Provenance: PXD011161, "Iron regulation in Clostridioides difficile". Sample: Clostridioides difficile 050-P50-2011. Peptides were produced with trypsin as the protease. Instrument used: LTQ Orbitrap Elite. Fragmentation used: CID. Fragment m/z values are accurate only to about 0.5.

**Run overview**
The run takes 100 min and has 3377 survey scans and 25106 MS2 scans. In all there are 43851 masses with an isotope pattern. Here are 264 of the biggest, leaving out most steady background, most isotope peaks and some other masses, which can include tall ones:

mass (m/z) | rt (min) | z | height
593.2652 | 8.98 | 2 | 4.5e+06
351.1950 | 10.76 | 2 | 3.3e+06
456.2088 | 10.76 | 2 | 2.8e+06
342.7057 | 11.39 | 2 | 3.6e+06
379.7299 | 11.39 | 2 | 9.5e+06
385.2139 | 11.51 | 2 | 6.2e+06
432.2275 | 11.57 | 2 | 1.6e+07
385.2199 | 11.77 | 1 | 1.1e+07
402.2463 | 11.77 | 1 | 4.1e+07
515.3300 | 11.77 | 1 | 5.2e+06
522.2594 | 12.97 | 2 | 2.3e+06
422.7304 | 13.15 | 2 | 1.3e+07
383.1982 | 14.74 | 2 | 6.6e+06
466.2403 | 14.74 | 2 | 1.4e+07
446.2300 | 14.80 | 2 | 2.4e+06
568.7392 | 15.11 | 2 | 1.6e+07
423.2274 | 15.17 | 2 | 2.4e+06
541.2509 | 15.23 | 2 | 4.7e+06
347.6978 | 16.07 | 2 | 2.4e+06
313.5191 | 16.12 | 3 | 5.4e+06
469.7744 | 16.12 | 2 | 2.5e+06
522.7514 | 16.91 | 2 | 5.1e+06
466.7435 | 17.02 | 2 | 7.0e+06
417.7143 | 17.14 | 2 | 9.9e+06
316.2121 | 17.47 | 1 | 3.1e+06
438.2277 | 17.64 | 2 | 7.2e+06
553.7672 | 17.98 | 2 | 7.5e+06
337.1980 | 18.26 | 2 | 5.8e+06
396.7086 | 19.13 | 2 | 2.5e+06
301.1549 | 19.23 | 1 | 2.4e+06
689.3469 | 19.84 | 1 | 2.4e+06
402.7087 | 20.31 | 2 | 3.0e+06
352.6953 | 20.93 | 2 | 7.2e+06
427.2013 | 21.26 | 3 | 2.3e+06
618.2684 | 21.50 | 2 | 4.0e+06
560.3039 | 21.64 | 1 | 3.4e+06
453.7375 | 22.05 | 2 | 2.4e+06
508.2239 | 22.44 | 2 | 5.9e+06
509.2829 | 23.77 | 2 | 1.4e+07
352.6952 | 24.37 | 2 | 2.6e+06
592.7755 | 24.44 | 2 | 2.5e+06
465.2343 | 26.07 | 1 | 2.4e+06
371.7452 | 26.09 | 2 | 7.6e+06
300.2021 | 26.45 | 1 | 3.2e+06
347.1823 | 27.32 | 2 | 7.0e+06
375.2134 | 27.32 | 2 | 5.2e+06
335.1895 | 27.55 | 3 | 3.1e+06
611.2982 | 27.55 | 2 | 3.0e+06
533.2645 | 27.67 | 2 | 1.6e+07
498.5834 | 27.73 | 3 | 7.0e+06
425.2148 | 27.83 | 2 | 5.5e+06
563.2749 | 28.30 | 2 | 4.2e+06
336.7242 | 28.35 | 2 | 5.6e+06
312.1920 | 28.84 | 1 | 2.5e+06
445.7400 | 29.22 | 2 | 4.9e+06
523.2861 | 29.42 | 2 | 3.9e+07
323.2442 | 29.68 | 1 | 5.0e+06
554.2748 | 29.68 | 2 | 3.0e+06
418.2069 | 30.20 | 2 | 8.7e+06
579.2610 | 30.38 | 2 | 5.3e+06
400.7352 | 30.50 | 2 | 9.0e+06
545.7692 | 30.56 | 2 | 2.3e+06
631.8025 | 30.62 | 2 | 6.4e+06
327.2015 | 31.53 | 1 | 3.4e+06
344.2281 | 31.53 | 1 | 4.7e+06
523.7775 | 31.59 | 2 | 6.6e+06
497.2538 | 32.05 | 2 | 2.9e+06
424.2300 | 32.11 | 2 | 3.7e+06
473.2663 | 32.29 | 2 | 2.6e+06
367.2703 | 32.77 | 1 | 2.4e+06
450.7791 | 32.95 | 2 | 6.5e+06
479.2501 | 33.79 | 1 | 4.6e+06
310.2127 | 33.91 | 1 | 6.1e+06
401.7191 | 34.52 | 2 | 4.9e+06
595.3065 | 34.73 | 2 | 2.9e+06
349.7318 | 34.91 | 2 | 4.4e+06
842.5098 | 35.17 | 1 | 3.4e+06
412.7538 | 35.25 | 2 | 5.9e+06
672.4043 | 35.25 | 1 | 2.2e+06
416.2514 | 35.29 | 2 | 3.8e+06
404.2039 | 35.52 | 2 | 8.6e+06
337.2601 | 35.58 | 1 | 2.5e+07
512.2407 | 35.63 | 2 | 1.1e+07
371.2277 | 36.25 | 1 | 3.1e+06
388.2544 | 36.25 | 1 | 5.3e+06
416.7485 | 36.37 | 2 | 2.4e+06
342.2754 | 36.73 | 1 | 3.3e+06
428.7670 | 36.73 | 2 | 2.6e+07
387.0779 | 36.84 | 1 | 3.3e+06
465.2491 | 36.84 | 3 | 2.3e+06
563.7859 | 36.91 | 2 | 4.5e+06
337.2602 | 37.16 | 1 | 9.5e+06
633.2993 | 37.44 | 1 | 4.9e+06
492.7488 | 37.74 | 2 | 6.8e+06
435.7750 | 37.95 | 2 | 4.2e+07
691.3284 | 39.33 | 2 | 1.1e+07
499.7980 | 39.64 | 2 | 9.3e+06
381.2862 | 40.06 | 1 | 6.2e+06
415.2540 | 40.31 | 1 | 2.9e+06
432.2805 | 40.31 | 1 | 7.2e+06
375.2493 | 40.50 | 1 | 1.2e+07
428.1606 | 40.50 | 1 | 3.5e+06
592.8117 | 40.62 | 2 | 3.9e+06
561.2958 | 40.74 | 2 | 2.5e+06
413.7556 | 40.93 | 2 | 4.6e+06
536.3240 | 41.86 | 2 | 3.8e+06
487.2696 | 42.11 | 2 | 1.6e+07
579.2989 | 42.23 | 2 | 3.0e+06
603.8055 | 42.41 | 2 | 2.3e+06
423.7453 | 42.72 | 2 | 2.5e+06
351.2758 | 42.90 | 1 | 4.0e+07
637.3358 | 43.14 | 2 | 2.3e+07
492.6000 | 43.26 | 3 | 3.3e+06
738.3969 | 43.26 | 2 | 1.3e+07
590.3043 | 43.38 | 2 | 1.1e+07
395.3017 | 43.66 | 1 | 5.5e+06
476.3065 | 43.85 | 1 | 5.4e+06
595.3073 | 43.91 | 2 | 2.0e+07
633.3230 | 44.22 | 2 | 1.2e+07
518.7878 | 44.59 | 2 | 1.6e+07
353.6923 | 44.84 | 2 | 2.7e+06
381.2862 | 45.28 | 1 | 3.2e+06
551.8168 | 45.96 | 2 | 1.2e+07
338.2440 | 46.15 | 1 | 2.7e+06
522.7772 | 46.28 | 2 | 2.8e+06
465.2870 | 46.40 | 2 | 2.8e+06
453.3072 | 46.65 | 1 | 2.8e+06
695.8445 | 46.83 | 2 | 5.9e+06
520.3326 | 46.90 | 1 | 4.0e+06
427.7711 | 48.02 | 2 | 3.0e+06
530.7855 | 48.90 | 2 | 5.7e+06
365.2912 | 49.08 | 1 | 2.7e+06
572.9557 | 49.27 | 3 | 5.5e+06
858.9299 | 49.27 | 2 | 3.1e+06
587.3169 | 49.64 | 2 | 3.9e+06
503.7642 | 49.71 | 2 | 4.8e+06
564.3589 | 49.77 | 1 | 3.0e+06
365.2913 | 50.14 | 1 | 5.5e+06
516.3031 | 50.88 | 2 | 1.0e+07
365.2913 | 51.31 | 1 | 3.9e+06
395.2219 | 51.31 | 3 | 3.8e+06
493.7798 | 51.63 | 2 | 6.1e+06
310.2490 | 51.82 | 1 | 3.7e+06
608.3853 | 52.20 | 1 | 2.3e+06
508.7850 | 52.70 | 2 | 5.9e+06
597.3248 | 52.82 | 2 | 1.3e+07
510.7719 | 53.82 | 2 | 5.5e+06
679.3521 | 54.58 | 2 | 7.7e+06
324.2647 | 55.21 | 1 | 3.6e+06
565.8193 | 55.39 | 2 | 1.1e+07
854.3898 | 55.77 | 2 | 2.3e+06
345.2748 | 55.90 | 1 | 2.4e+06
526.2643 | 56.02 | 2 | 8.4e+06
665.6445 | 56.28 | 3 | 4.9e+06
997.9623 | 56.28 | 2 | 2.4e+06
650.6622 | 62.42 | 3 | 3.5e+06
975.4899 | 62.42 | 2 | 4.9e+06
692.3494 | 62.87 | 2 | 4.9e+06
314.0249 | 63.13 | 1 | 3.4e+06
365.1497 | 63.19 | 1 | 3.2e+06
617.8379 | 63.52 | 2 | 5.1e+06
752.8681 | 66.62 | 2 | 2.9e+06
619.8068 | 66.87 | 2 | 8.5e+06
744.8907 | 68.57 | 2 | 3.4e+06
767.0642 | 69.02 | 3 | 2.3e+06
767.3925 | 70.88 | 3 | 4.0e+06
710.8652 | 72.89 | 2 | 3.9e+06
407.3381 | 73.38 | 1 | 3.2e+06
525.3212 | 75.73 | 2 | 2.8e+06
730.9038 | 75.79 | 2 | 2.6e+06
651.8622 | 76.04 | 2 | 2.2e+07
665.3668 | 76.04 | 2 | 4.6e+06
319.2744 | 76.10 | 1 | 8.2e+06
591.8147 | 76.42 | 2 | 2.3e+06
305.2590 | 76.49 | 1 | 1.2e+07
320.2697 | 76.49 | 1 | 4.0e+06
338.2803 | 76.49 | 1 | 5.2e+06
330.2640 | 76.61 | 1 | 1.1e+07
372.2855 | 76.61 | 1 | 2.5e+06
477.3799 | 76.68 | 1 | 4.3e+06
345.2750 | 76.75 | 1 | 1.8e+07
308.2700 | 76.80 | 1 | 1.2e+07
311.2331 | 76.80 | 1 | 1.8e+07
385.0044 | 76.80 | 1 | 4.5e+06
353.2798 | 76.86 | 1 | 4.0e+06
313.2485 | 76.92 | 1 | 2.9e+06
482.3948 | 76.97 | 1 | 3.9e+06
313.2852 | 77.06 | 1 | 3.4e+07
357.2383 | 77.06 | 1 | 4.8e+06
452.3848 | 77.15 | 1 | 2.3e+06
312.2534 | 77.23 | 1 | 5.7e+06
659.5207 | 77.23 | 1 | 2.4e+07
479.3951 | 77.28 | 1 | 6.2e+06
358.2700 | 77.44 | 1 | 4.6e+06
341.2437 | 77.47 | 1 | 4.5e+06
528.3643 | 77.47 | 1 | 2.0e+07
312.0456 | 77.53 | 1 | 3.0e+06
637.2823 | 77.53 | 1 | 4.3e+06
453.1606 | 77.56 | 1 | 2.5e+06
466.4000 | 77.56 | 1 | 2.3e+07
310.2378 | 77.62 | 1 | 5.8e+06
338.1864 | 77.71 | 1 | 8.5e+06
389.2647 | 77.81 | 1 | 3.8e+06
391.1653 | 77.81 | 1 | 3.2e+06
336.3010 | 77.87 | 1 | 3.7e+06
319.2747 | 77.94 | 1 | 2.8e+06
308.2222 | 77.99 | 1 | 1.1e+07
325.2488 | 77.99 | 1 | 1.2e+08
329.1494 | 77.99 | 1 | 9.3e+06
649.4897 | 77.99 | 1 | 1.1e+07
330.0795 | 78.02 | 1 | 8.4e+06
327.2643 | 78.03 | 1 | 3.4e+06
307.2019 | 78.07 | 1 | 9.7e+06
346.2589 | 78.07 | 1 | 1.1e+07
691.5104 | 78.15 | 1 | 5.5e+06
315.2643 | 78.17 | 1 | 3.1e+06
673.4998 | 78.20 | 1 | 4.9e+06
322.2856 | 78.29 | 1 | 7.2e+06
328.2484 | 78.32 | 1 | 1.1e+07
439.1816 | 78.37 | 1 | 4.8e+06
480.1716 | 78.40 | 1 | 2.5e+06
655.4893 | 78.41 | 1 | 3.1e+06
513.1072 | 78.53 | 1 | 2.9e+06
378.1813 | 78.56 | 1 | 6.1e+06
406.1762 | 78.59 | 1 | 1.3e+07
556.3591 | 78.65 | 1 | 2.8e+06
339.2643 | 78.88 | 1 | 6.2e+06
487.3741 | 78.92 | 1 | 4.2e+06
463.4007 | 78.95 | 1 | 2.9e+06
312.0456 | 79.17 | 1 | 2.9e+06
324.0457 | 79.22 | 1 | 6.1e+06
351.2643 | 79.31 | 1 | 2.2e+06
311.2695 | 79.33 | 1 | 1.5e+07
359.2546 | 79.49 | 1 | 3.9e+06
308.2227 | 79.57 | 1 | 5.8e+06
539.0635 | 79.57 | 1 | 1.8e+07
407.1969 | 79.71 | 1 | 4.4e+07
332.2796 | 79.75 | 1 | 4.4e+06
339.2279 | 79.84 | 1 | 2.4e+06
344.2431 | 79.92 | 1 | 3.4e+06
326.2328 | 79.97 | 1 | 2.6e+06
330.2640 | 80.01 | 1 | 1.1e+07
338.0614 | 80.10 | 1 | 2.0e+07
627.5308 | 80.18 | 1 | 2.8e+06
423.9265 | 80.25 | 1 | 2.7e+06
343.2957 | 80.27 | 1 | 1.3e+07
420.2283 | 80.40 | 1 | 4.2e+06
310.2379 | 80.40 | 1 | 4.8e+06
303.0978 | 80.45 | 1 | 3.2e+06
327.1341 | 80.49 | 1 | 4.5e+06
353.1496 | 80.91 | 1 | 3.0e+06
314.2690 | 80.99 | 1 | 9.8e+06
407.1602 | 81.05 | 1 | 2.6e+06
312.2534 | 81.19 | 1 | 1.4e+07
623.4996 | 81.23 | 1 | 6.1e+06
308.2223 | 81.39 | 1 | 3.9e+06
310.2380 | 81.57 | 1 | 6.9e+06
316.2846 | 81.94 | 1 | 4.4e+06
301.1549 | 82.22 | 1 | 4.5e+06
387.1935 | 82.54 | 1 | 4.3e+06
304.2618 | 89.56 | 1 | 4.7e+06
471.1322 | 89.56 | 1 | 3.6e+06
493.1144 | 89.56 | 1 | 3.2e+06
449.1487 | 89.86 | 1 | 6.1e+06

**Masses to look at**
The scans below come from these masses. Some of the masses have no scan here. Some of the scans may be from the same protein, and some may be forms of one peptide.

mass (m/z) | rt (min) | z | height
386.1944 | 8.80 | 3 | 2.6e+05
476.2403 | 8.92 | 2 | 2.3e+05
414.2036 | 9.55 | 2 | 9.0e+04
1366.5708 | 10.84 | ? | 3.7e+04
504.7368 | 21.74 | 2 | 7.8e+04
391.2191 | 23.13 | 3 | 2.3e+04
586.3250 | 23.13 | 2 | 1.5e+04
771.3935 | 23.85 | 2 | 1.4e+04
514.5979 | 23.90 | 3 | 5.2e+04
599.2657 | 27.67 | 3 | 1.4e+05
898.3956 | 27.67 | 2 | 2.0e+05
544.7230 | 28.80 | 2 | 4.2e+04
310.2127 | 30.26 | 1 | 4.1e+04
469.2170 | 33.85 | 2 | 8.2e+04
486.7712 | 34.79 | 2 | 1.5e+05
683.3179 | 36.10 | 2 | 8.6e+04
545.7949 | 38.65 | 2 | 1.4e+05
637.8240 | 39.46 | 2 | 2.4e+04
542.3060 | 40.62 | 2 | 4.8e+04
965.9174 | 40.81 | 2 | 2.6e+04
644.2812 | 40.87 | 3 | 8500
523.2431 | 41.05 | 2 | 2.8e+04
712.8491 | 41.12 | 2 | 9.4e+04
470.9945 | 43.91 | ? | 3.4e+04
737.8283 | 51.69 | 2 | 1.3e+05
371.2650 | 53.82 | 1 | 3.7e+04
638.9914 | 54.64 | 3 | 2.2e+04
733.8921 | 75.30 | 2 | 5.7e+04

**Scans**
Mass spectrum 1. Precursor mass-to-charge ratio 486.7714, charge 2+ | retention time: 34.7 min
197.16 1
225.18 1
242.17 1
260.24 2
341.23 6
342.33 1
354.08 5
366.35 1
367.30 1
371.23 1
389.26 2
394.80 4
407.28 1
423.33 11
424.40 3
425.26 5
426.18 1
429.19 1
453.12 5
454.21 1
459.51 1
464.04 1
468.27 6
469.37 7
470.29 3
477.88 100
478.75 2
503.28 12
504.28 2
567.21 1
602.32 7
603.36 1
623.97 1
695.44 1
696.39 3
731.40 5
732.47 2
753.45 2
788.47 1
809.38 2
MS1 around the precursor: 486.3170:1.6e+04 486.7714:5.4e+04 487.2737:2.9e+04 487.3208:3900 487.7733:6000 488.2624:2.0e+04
Match: QLEVNEIK, near certain, 99%
Source protein: PTS system mannitol-specific EIICB component (mtlA, Q185K8)
What each peak is:
477.88: parent-H2O^2+
503.28: y4
602.32: y5
354.08: b3-NH3
731.40: y6
696.39: b6-NH3
470.29: b4
504.28: y4 13C
260.24: y2
732.47: y6 13C
603.36: y5 13C

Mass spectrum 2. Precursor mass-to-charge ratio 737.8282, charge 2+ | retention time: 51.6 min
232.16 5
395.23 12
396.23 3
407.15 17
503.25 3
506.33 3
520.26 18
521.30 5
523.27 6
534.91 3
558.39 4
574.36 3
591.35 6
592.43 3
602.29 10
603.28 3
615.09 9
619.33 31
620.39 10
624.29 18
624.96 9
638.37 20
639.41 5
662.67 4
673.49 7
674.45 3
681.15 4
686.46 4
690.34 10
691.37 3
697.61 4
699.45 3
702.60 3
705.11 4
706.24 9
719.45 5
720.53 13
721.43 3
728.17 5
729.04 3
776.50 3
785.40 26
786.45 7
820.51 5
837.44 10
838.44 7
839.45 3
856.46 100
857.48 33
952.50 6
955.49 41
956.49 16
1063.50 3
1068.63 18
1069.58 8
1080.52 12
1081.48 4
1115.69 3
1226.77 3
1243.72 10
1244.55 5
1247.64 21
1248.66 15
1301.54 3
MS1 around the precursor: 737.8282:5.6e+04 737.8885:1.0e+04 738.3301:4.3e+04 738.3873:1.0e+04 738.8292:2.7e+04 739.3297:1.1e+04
Match: unassigned

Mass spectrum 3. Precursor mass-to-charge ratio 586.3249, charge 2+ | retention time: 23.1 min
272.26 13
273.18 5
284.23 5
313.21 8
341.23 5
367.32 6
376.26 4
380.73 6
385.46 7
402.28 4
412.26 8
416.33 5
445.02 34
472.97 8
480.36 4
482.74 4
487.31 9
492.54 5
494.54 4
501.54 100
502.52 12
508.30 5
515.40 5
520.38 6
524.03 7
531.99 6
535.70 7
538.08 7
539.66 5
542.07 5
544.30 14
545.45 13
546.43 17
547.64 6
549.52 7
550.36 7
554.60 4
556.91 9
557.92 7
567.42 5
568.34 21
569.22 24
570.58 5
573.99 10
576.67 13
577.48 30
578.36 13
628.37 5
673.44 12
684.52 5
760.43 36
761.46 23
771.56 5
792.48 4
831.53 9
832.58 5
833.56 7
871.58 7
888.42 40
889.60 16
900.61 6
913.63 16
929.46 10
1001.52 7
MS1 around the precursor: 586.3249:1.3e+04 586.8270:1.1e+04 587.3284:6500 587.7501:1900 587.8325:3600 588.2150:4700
Match: GIIGASEGSKPR, near certain, 99%
Source protein: DNA translocase FtsK (KRQ00_000517, A0A9P3U0Q1)
What each peak is:
501.54: y10^2+
888.42: y9
760.43: y7
445.02: y9^2+
577.48: parent-H2O^2+
761.46: y7 13C
889.60: y9 13C
544.30: y5
272.26: y2
673.44: y6
831.53: y8
487.31: y4
412.26: b5
313.21: a4
1001.52: y10
900.61: b10
380.73: y7^2+
284.23: b3
832.58: y8 13C
341.23: b4
628.37: b7

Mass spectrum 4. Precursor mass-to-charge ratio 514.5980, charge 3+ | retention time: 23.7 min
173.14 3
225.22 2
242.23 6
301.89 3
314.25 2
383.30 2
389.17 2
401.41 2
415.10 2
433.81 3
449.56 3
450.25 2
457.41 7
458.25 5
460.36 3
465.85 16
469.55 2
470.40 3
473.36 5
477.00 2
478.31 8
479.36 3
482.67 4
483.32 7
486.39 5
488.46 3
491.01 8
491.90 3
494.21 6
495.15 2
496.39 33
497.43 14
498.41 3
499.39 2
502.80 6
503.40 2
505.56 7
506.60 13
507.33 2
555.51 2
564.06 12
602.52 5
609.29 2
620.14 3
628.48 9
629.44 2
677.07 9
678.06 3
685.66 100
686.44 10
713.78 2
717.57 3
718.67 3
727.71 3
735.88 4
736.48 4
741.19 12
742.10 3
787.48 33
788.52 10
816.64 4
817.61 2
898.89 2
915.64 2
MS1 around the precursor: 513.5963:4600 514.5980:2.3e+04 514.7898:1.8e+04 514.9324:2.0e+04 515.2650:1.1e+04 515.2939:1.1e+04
Match: ATNENPVVDTKPEK, near certain, 99%
Source protein: DNA translocase FtsK (KRQ00_000517, A0A9P3U0Q1)
What each peak is:
685.66: y12^2+
506.60: y9^2+
564.06: y10^2+
628.48: y11^2+
491.01: y13^3+
483.32: y4-H2O
735.88: y13^2+
173.14: b2
609.29: b6-H2O

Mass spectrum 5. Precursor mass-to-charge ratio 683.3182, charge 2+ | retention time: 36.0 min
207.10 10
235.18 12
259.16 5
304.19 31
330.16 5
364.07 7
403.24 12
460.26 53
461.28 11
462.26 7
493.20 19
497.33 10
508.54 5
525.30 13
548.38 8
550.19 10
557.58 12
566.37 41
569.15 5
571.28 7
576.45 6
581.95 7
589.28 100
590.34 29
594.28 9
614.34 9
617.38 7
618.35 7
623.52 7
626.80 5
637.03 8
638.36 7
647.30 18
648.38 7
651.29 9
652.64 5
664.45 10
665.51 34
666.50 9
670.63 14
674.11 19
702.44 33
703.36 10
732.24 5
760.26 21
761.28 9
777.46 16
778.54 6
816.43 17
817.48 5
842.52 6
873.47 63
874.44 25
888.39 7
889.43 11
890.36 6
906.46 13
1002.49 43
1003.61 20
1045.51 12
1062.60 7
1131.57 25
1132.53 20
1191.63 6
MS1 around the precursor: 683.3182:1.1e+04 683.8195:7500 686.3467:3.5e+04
Match: YAEEGNIEGVER, near certain, 99%
Source protein: PTS system, mannose/fructose/sorbose IIC component (CD630_10770, Q18AS7)
What each peak is:
589.28: y5
873.47: y8
460.26: y4
1002.49: y9
566.37: y10^2+
702.44: y6
304.19: y2
590.34: y5 13C
1131.57: y10
874.44: y8 13C
760.26: b7-NH3
1132.53: y10 13C
1003.61: y9 13C
493.20: b4
647.30: b6-NH3
816.43: y7
777.46: b7
906.46: b8
235.18: b2
403.24: y3
1045.51: b10-NH3
889.43: b8-NH3
461.28: y4 13C
703.36: y6 13C
550.19: b5
207.10: a2
761.28: b7-NH3 13C
571.28: y5-H2O
364.07: b3
888.39: b8-H2O
1062.60: b10
648.38: b6-NH3 13C
1191.63: b11
890.36: b8-NH3 13C
778.54: b7 13C
817.48: y7 13C

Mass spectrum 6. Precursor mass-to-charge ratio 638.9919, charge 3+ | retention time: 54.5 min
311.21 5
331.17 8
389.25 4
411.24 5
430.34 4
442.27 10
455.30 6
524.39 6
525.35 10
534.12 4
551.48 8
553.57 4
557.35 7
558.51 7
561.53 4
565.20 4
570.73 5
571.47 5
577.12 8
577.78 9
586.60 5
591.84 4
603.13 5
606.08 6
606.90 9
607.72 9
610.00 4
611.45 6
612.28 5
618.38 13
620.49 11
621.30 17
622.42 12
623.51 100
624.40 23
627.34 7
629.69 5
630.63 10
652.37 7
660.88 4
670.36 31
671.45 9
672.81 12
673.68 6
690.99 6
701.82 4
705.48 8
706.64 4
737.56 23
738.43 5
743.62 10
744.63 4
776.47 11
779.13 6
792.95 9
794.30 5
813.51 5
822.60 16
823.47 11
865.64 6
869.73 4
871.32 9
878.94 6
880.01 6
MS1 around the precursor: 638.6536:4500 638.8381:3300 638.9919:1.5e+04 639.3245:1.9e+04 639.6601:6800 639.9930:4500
Match: SAIGIEVPNEEAQM[+15.9949]VGVR, near certain, 99%
Source protein: DNA translocase FtsK (KRQ00_000517, A0A9P3U0Q1)
What each peak is:
623.51: y11^2+
670.36: b7
737.56: y13^2+
822.60: y15^2+
672.81: y12^2+
776.47: y7
743.62: b14^2+
442.27: b5
871.32: b17^2+
792.95: b15^2+
671.45: b7 13C
705.48: y6
331.17: y3
577.12: y5
311.21: b4-H2O
706.64: y6 13C
430.34: y4

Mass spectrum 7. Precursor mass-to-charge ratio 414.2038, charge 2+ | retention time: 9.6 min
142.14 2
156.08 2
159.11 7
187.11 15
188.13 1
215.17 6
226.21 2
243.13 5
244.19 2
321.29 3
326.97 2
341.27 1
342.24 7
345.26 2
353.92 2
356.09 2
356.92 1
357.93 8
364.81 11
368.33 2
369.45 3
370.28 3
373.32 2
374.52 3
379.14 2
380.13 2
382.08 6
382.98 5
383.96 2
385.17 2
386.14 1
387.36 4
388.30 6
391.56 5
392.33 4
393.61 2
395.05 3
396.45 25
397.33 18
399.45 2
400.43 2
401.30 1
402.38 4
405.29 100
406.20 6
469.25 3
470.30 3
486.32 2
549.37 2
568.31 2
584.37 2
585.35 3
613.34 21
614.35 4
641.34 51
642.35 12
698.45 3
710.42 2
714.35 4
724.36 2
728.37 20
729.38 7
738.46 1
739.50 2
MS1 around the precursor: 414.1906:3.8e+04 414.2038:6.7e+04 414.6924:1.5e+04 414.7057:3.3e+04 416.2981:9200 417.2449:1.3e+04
Match: VSGNQVSH, near certain, 99%
Source protein: Large ribosomal subunit protein bL28 (rpmB, Q182Q0)
What each peak is:
405.29: parent-H2O^2+
641.34: y6
728.37: y7
187.11: b2
642.35: y6 13C
364.81: y7^2+
729.38: y7 13C
342.24: y3
159.11: a2
243.13: y2
585.35: b6
470.30: y4
469.25: b5-NH3
584.37: y5
486.32: b5
156.08: y1

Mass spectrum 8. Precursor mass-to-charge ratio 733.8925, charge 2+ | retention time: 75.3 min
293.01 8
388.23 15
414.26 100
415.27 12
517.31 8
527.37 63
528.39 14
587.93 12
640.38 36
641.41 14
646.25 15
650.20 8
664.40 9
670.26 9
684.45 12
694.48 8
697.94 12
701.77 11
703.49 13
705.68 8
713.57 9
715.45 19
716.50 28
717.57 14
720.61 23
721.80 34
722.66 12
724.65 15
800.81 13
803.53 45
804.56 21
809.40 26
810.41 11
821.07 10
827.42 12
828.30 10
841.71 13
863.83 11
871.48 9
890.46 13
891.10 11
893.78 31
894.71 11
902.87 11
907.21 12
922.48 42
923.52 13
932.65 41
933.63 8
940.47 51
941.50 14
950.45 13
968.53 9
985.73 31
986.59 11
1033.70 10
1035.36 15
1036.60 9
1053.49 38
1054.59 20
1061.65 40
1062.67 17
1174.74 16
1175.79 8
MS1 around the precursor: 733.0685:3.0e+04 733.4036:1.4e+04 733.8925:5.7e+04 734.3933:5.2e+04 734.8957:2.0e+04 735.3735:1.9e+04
Match: EYIEEYLLPGIK, near certain, 99%
Source protein: Teichoic acid D-alanyltransferase (patA_2, A0A6N2YQ00)
What each peak is:
414.26: y4
527.37: y5
940.47: b7
803.53: y7
922.48: b7-H2O
932.65: y8
1061.65: y9
1053.49: b8
640.38: y6
809.40: b6-H2O
804.56: y7 13C
1054.59: b8 13C
1062.67: y9 13C
1174.74: y10
646.25: b5-H2O
388.23: b3-H2O
641.41: y6 13C
528.39: y5 13C
941.50: b7 13C
923.52: b7-H2O 13C
415.27: y4 13C
587.93: y10^2+
827.42: b6
810.41: b6-H2O 13C
664.40: b5
517.31: b4-H2O
1175.79: y10 13C
933.63: y8 13C
293.01: b2

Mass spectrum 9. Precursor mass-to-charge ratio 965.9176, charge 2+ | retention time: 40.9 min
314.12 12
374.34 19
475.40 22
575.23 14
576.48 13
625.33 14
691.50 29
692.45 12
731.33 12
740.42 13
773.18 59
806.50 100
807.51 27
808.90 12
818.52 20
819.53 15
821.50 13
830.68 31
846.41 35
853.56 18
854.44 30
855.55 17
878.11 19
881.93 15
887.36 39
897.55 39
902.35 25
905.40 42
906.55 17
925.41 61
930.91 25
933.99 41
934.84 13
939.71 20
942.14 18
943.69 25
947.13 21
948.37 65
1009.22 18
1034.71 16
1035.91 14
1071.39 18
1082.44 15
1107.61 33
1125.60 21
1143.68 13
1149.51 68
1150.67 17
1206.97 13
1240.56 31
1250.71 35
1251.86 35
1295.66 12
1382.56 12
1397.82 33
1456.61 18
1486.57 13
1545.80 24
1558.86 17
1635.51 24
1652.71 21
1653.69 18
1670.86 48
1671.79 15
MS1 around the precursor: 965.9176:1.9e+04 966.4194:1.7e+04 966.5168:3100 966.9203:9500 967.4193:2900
Match: SAIDM[+15.9949]M[+15.9949]TDEVDDTTINK, near certain, 99%
Source protein: DNA translocase FtsK (KRQ00_000517, A0A9P3U0Q1)
What each peak is:
806.50: y7
1149.51: y10
773.18: y13^2+
1670.86: b15
905.40: y8
897.55: b8
887.36: y15^2+
1250.71: y11
1107.61: b10-H2O
1397.82: y12
1240.56: b11
830.68: y14^2+
691.50: y6
807.51: y7 13C
475.40: y4
1125.60: b10
1652.71: b15-H2O
374.34: y3
1653.69: b15-H2O 13C
1456.61: b13
906.55: y8 13C
1150.67: y10 13C
1034.71: y9
1671.79: b15 13C
692.45: y6 13C

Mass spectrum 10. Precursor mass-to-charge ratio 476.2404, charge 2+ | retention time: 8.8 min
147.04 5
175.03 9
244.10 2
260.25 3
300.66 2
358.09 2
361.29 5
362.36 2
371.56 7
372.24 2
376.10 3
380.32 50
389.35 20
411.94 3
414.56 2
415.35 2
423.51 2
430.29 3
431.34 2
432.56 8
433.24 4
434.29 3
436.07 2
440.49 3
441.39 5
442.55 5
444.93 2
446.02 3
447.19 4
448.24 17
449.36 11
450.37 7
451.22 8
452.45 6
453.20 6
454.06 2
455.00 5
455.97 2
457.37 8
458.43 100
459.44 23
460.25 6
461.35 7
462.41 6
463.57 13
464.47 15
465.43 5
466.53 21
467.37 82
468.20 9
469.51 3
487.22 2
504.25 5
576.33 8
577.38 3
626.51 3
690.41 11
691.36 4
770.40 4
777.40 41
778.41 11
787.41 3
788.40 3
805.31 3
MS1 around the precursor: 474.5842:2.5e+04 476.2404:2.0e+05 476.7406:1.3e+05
Match: SSSNQSTIK, near certain, 99%
Source protein: PTS system mannitol-specific EIICB component (mtlA, Q185K8)
What each peak is:
467.37: parent-H2O^2+
380.32: y7-H2O^2+
777.40: y7
389.35: y7^2+
448.24: y4
778.41: y7 13C
690.41: y6
175.03: b2
576.33: y5
361.29: y3
504.25: b5
691.36: y6 13C
805.31: b8
787.41: b8-H2O
430.29: y4-H2O
260.25: y2
376.10: b4
577.38: y5 13C
358.09: b4-H2O
487.22: b5-NH3
244.10: b3-H2O

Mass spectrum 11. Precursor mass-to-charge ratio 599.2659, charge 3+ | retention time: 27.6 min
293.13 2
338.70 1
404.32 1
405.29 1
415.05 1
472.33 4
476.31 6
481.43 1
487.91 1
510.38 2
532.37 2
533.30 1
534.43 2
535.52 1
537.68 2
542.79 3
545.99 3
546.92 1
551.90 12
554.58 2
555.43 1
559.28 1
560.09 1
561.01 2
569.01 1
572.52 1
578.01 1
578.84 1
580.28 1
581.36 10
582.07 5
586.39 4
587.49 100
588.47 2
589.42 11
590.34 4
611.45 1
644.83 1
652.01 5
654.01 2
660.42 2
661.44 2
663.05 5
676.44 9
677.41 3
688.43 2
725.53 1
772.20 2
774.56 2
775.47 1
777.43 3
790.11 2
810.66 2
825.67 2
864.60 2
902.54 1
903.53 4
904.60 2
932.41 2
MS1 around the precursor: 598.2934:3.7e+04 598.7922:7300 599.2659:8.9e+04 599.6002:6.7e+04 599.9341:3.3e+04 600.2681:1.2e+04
Match: ASANQSEEDSTSLEEAK, near certain, 99%
Source protein: PTS system mannitol-specific EIICB component (mtlA, Q185K8)
What each peak is:
551.90: b11-H2O^2+
589.42: y5
676.44: y6
476.31: y4
652.01: b13-H2O^2+
663.05: y12^2+
472.33: b5
590.34: y5 13C
777.43: y7
677.41: y6 13C
688.43: b7
932.41: b9
654.01: y12-H2O^2+
510.38: b10^2+
825.67: b16^2+

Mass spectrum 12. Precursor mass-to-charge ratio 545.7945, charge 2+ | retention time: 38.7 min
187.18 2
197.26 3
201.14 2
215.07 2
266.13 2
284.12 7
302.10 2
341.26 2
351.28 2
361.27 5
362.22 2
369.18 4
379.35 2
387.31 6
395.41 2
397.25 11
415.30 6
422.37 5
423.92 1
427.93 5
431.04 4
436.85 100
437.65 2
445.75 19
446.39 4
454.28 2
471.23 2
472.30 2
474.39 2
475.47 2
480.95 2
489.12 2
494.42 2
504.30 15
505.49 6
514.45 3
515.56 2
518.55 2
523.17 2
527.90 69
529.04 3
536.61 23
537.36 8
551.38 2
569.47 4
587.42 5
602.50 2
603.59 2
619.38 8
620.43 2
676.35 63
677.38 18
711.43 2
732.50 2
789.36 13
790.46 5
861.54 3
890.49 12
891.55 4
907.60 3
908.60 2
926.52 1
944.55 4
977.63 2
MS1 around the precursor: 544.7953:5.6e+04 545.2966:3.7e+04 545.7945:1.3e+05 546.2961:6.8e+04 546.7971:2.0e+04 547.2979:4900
Match: LSTIGDPM[+15.9949]IK, near certain, 99%
Source protein: PTS system mannitol-specific EIICB component (mtlA, Q185K8)
What each peak is:
436.85: y8-H2O^2+
676.35: y6
536.61: parent-H2O^2+
445.75: y8^2+
677.38: y6 13C
504.30: y4
789.36: y7
890.49: y8
397.25: b4-H2O
619.38: y5
284.12: b3-H2O
387.31: a4
505.49: y4 13C
415.30: b4
790.46: y7 13C
587.42: b6
891.55: y8 13C
944.55: b9
569.47: b6-H2O
302.10: b3
395.41: y7^2+
454.28: b5-H2O
472.30: b5
620.43: y5 13C

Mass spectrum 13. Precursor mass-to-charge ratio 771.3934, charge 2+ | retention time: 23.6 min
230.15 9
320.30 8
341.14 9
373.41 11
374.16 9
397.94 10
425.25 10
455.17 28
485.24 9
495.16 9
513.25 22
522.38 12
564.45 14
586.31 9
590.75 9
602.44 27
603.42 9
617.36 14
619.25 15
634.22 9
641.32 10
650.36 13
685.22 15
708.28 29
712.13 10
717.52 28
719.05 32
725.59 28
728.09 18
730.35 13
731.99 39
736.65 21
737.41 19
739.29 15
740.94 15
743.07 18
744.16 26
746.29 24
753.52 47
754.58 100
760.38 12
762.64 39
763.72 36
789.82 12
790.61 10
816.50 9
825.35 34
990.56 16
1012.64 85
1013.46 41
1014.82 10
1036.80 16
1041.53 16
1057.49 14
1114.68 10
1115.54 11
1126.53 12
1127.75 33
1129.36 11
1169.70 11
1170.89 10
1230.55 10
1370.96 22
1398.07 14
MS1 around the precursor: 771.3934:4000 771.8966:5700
Match: ATNENPVVDTKPEK, near certain, 99%
Source protein: DNA translocase FtsK (KRQ00_000517, A0A9P3U0Q1)
What each peak is:
1012.64: y9
1013.46: y9 13C
762.64: parent-H2O^2+
825.35: b8
717.52: y6
602.44: y5
513.25: b5-NH3
1041.53: b10
1126.53: y10
373.41: y3
1169.70: b11
1170.89: b11 13C
603.42: y5 13C
816.50: y7

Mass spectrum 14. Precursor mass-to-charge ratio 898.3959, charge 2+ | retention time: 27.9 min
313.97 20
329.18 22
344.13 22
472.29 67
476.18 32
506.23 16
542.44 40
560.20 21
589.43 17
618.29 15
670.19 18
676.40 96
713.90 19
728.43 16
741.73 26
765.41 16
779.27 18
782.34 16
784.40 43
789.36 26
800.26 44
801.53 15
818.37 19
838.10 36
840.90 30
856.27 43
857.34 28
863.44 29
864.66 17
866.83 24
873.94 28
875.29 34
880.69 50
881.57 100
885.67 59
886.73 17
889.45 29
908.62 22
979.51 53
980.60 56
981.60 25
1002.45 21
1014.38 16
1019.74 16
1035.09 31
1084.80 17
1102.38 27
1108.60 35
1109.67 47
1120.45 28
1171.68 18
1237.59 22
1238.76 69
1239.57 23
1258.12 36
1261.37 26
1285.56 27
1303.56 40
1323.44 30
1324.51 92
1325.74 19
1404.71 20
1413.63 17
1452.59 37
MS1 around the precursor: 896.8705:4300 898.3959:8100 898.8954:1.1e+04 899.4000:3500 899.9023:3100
The same neutral mass as scan 11, at another charge and at about the same time. Recurring here: that scan's b5, y4, y5 and y6.
Match: ASANQSEEDSTSLEEAK, near certain, 99%
Source protein: PTS system mannitol-specific EIICB component (mtlA, Q185K8)
What each peak is:
676.40: y6
1324.51: y12
472.29: b5
979.51: y9
1452.59: y13
1108.60: y10
476.18: y4
889.45: parent-H2O^2+
1120.45: b11
1102.38: b11-H2O
344.13: b4
329.18: y3-H2O
1237.59: y11
1002.45: b10-NH3
670.19: b7-H2O
589.43: y5

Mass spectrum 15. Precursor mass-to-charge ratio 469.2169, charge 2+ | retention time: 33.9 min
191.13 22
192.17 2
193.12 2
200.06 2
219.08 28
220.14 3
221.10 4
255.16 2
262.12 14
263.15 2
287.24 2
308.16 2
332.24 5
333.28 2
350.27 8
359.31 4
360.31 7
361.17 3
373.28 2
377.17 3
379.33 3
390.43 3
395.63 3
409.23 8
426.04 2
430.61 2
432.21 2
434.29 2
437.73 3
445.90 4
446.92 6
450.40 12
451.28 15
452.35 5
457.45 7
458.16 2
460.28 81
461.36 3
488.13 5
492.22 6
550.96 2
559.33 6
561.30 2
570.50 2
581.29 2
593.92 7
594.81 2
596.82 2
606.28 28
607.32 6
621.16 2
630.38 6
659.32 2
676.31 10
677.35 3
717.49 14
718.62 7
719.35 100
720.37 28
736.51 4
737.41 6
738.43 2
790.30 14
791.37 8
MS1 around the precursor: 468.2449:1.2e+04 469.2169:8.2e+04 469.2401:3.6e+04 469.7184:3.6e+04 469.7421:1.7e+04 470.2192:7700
Match: FALNDDDK, near certain, 99%
Source protein: Desulfoferrodoxin (rbo, A0AB74R5W3)
What each peak is:
719.35: y6
460.28: parent-H2O^2+
606.28: y5
720.37: y6 13C
219.08: b2
191.13: a2
262.12: y2
790.30: y7
676.31: b6
791.37: b7
607.32: y5 13C
492.22: y4
332.24: b3
677.35: b6 13C
377.17: y3
561.30: b5

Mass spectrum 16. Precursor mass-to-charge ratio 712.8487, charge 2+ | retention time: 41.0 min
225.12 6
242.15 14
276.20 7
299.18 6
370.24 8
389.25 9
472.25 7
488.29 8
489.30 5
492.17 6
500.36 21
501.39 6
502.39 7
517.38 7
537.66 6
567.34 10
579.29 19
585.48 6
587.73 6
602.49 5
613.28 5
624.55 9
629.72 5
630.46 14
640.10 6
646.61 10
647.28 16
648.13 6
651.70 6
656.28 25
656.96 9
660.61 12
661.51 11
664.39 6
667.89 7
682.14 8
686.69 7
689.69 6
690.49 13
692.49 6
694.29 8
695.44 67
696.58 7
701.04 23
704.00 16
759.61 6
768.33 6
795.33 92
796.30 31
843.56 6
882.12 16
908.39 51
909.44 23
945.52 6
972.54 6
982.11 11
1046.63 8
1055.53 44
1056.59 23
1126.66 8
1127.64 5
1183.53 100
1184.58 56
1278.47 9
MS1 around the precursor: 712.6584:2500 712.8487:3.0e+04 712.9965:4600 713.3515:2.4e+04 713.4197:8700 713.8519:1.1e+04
Match: LQGAFISESESEK, near certain, 99%
Source protein: DNA translocase FtsK (KRQ00_000517, A0A9P3U0Q1)
What each peak is:
1183.53: y11
795.33: y7
1184.58: y11 13C
908.39: y8
1055.53: y9
796.30: y7 13C
656.28: y12^2+
1056.59: y9 13C
909.44: y8 13C
500.36: b5-NH3
579.29: y5
647.28: y12-H2O^2+
704.00: parent-H2O^2+
630.46: b6
242.15: b2
389.25: y7-H2O^2+
1278.47: b12
1126.66: y10
370.24: b4
517.38: b5
276.20: y2
492.17: y4
299.18: b3
225.12: b2-NH3
501.39: b5-NH3 13C
613.28: b6-NH3
1127.64: y10 13C

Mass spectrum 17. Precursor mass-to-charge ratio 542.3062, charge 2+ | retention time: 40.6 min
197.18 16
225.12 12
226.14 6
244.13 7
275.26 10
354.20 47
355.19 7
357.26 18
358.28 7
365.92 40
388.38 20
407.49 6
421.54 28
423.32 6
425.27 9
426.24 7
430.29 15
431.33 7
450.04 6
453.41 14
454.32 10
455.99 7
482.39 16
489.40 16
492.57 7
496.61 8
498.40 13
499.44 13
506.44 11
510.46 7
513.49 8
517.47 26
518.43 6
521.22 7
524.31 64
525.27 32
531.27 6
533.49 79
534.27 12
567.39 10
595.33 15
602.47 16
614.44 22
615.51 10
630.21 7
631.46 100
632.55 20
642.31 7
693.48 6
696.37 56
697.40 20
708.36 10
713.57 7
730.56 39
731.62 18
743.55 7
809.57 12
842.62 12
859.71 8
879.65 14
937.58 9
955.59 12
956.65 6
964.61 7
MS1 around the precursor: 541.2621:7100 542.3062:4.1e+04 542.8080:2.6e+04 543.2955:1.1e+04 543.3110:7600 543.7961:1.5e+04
Match: [-17.0265]-QLEVNEIKK, near certain, 99%
Source protein: PTS system mannitol-specific EIICB component (mtlA, Q185K8)
What each peak is:
631.46: y5
533.49: parent-H2O^2+
696.37: b6
354.20: b3
365.92: y6^2+
730.56: y6
517.47: y4
614.44: y5-NH3
388.38: y3
697.40: b6 13C
632.55: y5 13C
731.62: y6 13C
197.18: a2
430.29: y7^2+
453.41: b4
499.44: y4-H2O
955.59: y8-NH3
809.57: b7
225.12: b2
615.51: y5-NH3 13C
567.39: b5
275.26: y2
937.58: b8
425.27: a4
859.71: y7
355.19: b3 13C
713.57: y6-NH3
518.43: y4 13C
956.65: y8-NH3 13C

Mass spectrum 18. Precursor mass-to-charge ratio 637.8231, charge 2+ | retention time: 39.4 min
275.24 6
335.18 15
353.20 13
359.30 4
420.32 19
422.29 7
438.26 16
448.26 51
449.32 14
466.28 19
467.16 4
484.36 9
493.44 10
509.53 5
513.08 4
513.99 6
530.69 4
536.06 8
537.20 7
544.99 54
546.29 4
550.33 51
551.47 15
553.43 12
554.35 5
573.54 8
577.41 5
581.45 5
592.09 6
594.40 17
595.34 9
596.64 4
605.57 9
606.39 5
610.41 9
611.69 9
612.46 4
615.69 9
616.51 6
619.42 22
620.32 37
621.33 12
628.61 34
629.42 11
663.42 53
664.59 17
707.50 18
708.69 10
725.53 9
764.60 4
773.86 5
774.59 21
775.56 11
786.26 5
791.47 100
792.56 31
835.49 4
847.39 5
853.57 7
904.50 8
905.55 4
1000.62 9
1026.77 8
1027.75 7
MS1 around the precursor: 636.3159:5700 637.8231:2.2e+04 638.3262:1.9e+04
Match: EGPSIQLGAM[+15.9949]AGK, near certain, 99%
Source protein: Voltage gated chloride channel family protein (clcA_2, A0AAX3H1C5)
What each peak is:
791.47: y8
544.99: y11^2+
663.42: y7
550.33: y6
628.61: parent-H2O^2+
792.56: y8 13C
466.28: b5-H2O
707.50: b7-H2O
594.40: b6-H2O
664.59: y7 13C
551.47: y6 13C
353.20: b4-H2O
493.44: y5
708.69: b7-H2O 13C
1000.62: b10
484.36: b5
725.53: b7
573.54: y12^2+
904.50: y9
422.29: y4
853.57: b9
275.24: y3
467.16: b5-H2O 13C
835.49: b9-H2O
905.55: y9 13C

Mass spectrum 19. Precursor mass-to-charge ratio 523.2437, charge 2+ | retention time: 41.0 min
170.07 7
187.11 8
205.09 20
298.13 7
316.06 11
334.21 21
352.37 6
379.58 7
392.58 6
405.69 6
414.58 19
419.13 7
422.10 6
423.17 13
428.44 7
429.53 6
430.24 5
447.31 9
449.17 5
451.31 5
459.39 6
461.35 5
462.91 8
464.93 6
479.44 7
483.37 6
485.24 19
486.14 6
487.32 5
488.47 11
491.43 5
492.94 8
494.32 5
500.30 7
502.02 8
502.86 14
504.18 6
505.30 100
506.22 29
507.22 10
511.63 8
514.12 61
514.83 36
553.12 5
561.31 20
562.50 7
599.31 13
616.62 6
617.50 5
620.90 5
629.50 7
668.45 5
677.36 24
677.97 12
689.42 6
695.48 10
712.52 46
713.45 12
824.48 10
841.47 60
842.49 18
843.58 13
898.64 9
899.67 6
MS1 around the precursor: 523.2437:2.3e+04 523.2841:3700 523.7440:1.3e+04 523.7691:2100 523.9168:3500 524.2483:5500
Match: QDLQNLEGE, near certain, 99%
Source protein: DNA translocase FtsK (KRQ00_000517, A0A9P3U0Q1)
What each peak is:
514.12: parent-H2O^2+
841.47: b7
712.52: b6
334.21: y3
561.31: y5
205.09: y2
485.24: b4
842.49: b7 13C
599.31: b5
713.45: b6 13C
695.48: b6-NH3
824.48: b7-NH3
447.31: y4
187.11: y2-H2O
562.50: y5 13C
486.14: b4 13C
689.42: y6

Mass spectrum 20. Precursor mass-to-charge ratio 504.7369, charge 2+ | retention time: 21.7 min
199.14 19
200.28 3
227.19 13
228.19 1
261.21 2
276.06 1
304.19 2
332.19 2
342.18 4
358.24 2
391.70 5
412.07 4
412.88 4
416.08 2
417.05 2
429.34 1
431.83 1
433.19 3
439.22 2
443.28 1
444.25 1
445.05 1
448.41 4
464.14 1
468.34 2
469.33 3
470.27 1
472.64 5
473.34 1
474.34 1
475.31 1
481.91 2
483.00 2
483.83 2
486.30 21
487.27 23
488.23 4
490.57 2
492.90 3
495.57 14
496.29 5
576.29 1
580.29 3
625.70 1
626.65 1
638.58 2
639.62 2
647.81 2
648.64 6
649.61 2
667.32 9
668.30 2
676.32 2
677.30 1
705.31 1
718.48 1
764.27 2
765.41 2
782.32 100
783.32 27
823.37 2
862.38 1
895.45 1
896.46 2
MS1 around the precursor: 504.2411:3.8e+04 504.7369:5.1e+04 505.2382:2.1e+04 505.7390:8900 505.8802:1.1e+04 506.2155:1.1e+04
Match: LIDSM[+15.9949]EER, near certain, 99%
Source protein: DNA translocase FtsK (KRQ00_000517, A0A9P3U0Q1)
What each peak is:
782.32: y6
783.32: y6 13C
199.14: a2
495.57: parent-H2O^2+
227.19: b2
667.32: y5
391.70: y6^2+
448.41: y7^2+
342.18: b3
433.19: y3
580.29: y4
439.22: y7-H2O^2+
304.19: y2
668.30: y5 13C
764.27: y6-H2O

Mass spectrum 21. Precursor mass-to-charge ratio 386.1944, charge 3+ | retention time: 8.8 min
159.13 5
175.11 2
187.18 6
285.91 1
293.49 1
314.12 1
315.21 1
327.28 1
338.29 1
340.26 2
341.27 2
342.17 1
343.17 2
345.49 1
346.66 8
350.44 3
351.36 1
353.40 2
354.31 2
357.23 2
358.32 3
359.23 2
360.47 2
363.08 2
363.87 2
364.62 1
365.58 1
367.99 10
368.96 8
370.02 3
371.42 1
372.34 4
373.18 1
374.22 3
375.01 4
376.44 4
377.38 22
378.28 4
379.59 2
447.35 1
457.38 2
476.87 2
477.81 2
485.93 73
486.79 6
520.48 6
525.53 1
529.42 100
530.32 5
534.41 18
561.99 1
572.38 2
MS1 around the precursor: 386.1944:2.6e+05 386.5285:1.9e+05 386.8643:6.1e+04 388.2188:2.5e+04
Relative to scan 7, the neutral mass is about 329.17 Da heavier. Shared peaks include that scan's b2. Moved by the same mass, divided by the ion's charge: that scan's y2 to 572.38 (y5 here), y7^2+ to 529.42 (y10^2+ here).
Match: VSGNQVSHSNK, likely, 75%; alternatively something else, long shot, 25%
Source protein: Large ribosomal subunit protein bL28 (rpmB, Q182Q0), if the peptide is right
What each peak is:
529.42: y10^2+
485.93: y9^2+
187.18: b2
159.13: a2
358.32: b4
572.38: y5

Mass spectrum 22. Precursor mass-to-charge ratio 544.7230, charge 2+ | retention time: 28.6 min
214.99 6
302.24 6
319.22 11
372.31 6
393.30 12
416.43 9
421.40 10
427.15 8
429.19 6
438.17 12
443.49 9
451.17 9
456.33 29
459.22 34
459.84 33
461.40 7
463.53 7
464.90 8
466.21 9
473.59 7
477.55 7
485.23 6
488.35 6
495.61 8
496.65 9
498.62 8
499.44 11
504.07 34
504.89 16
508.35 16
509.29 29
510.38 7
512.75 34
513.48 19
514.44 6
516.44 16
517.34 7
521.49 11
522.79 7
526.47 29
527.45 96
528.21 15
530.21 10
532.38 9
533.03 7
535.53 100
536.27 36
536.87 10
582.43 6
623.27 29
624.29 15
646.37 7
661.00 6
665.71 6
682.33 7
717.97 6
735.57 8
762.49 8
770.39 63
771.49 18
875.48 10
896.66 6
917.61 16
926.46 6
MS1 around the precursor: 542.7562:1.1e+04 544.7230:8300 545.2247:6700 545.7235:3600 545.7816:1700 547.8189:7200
Match: GNM[+15.9949]FDDVM[+15.9949]K, near certain, 99%
Source protein: DNA translocase FtsK (KRQ00_000517, A0A9P3U0Q1)
What each peak is:
535.53: parent-H2O^2+
770.39: y6
459.22: y7^2+
623.27: y5
771.49: y6 13C
508.35: y4
516.44: y8^2+
624.29: y5 13C
393.30: y3
319.22: b3
466.21: b4
302.24: b3-NH3

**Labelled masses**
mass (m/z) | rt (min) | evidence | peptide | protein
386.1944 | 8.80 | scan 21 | VSGNQVSHSNK (uncertain) | rpmB, if the peptide is right
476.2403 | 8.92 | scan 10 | SSSNQSTIK | mtlA
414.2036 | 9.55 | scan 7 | VSGNQVSH | rpmB
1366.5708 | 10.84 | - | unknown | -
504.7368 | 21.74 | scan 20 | LIDSM[+15.9949]EER | DNA translocase FtsK (A0A9P3U0Q1)
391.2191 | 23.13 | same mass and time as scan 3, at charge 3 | GIIGASEGSKPR | DNA translocase FtsK (A0A9P3U0Q1)
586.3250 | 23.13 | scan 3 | GIIGASEGSKPR | DNA translocase FtsK (A0A9P3U0Q1)
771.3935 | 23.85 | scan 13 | ATNENPVVDTKPEK | DNA translocase FtsK (A0A9P3U0Q1)
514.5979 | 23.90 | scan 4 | ATNENPVVDTKPEK | DNA translocase FtsK (A0A9P3U0Q1)
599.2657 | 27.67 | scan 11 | ASANQSEEDSTSLEEAK | mtlA
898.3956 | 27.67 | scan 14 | ASANQSEEDSTSLEEAK | mtlA
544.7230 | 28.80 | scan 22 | GNM[+15.9949]FDDVM[+15.9949]K | DNA translocase FtsK (A0A9P3U0Q1)
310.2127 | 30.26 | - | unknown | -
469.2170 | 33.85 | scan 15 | FALNDDDK | rbo
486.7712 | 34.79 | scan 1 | QLEVNEIK | mtlA
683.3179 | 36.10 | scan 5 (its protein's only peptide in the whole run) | YAEEGNIEGVER | PTS system, mannose/fructose/sorbose IIC component (Q18AS7) (rests on one peptide)
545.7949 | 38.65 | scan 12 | LSTIGDPM[+15.9949]IK | mtlA
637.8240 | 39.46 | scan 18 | EGPSIQLGAM[+15.9949]AGK | Voltage gated chloride channel family protein (A0AAX3H1C5)
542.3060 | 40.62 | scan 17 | [-17.0265]-QLEVNEIKK | mtlA
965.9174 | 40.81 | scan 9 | SAIDM[+15.9949]M[+15.9949]TDEVDDTTINK | DNA translocase FtsK (A0A9P3U0Q1)
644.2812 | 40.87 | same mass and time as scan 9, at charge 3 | SAIDM[+15.9949]M[+15.9949]TDEVDDTTINK | DNA translocase FtsK (A0A9P3U0Q1)
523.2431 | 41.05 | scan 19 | QDLQNLEGE | DNA translocase FtsK (A0A9P3U0Q1)
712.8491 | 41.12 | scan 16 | LQGAFISESESEK | DNA translocase FtsK (A0A9P3U0Q1)
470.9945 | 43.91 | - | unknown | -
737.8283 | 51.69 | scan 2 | unknown | -
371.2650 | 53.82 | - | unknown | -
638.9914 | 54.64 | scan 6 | SAIGIEVPNEEAQM[+15.9949]VGVR | DNA translocase FtsK (A0A9P3U0Q1)
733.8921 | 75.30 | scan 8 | EYIEEYLLPGIK | Teichoic acid D-alanyltransferase (A0A6N2YQ00)

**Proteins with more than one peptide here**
- Scans 1, 10, 11, 12, 14 and 17: 5 peptides of PTS system mannitol-specific EIICB component (mtlA, Q185K8). These scans cover residues 2-10, 52-61, 341-357 and 378-386 of its 474 residues.
- Scans 3, 4, 6, 9, 13, 16, 19, 20 and 22: 8 peptides of DNA translocase FtsK (KRQ00_000517, A0A9P3U0Q1). These scans cover residues 118-126, 205-221, 292-305, 430-447, 688-700, 770-789 and 796-804 of its 804 residues.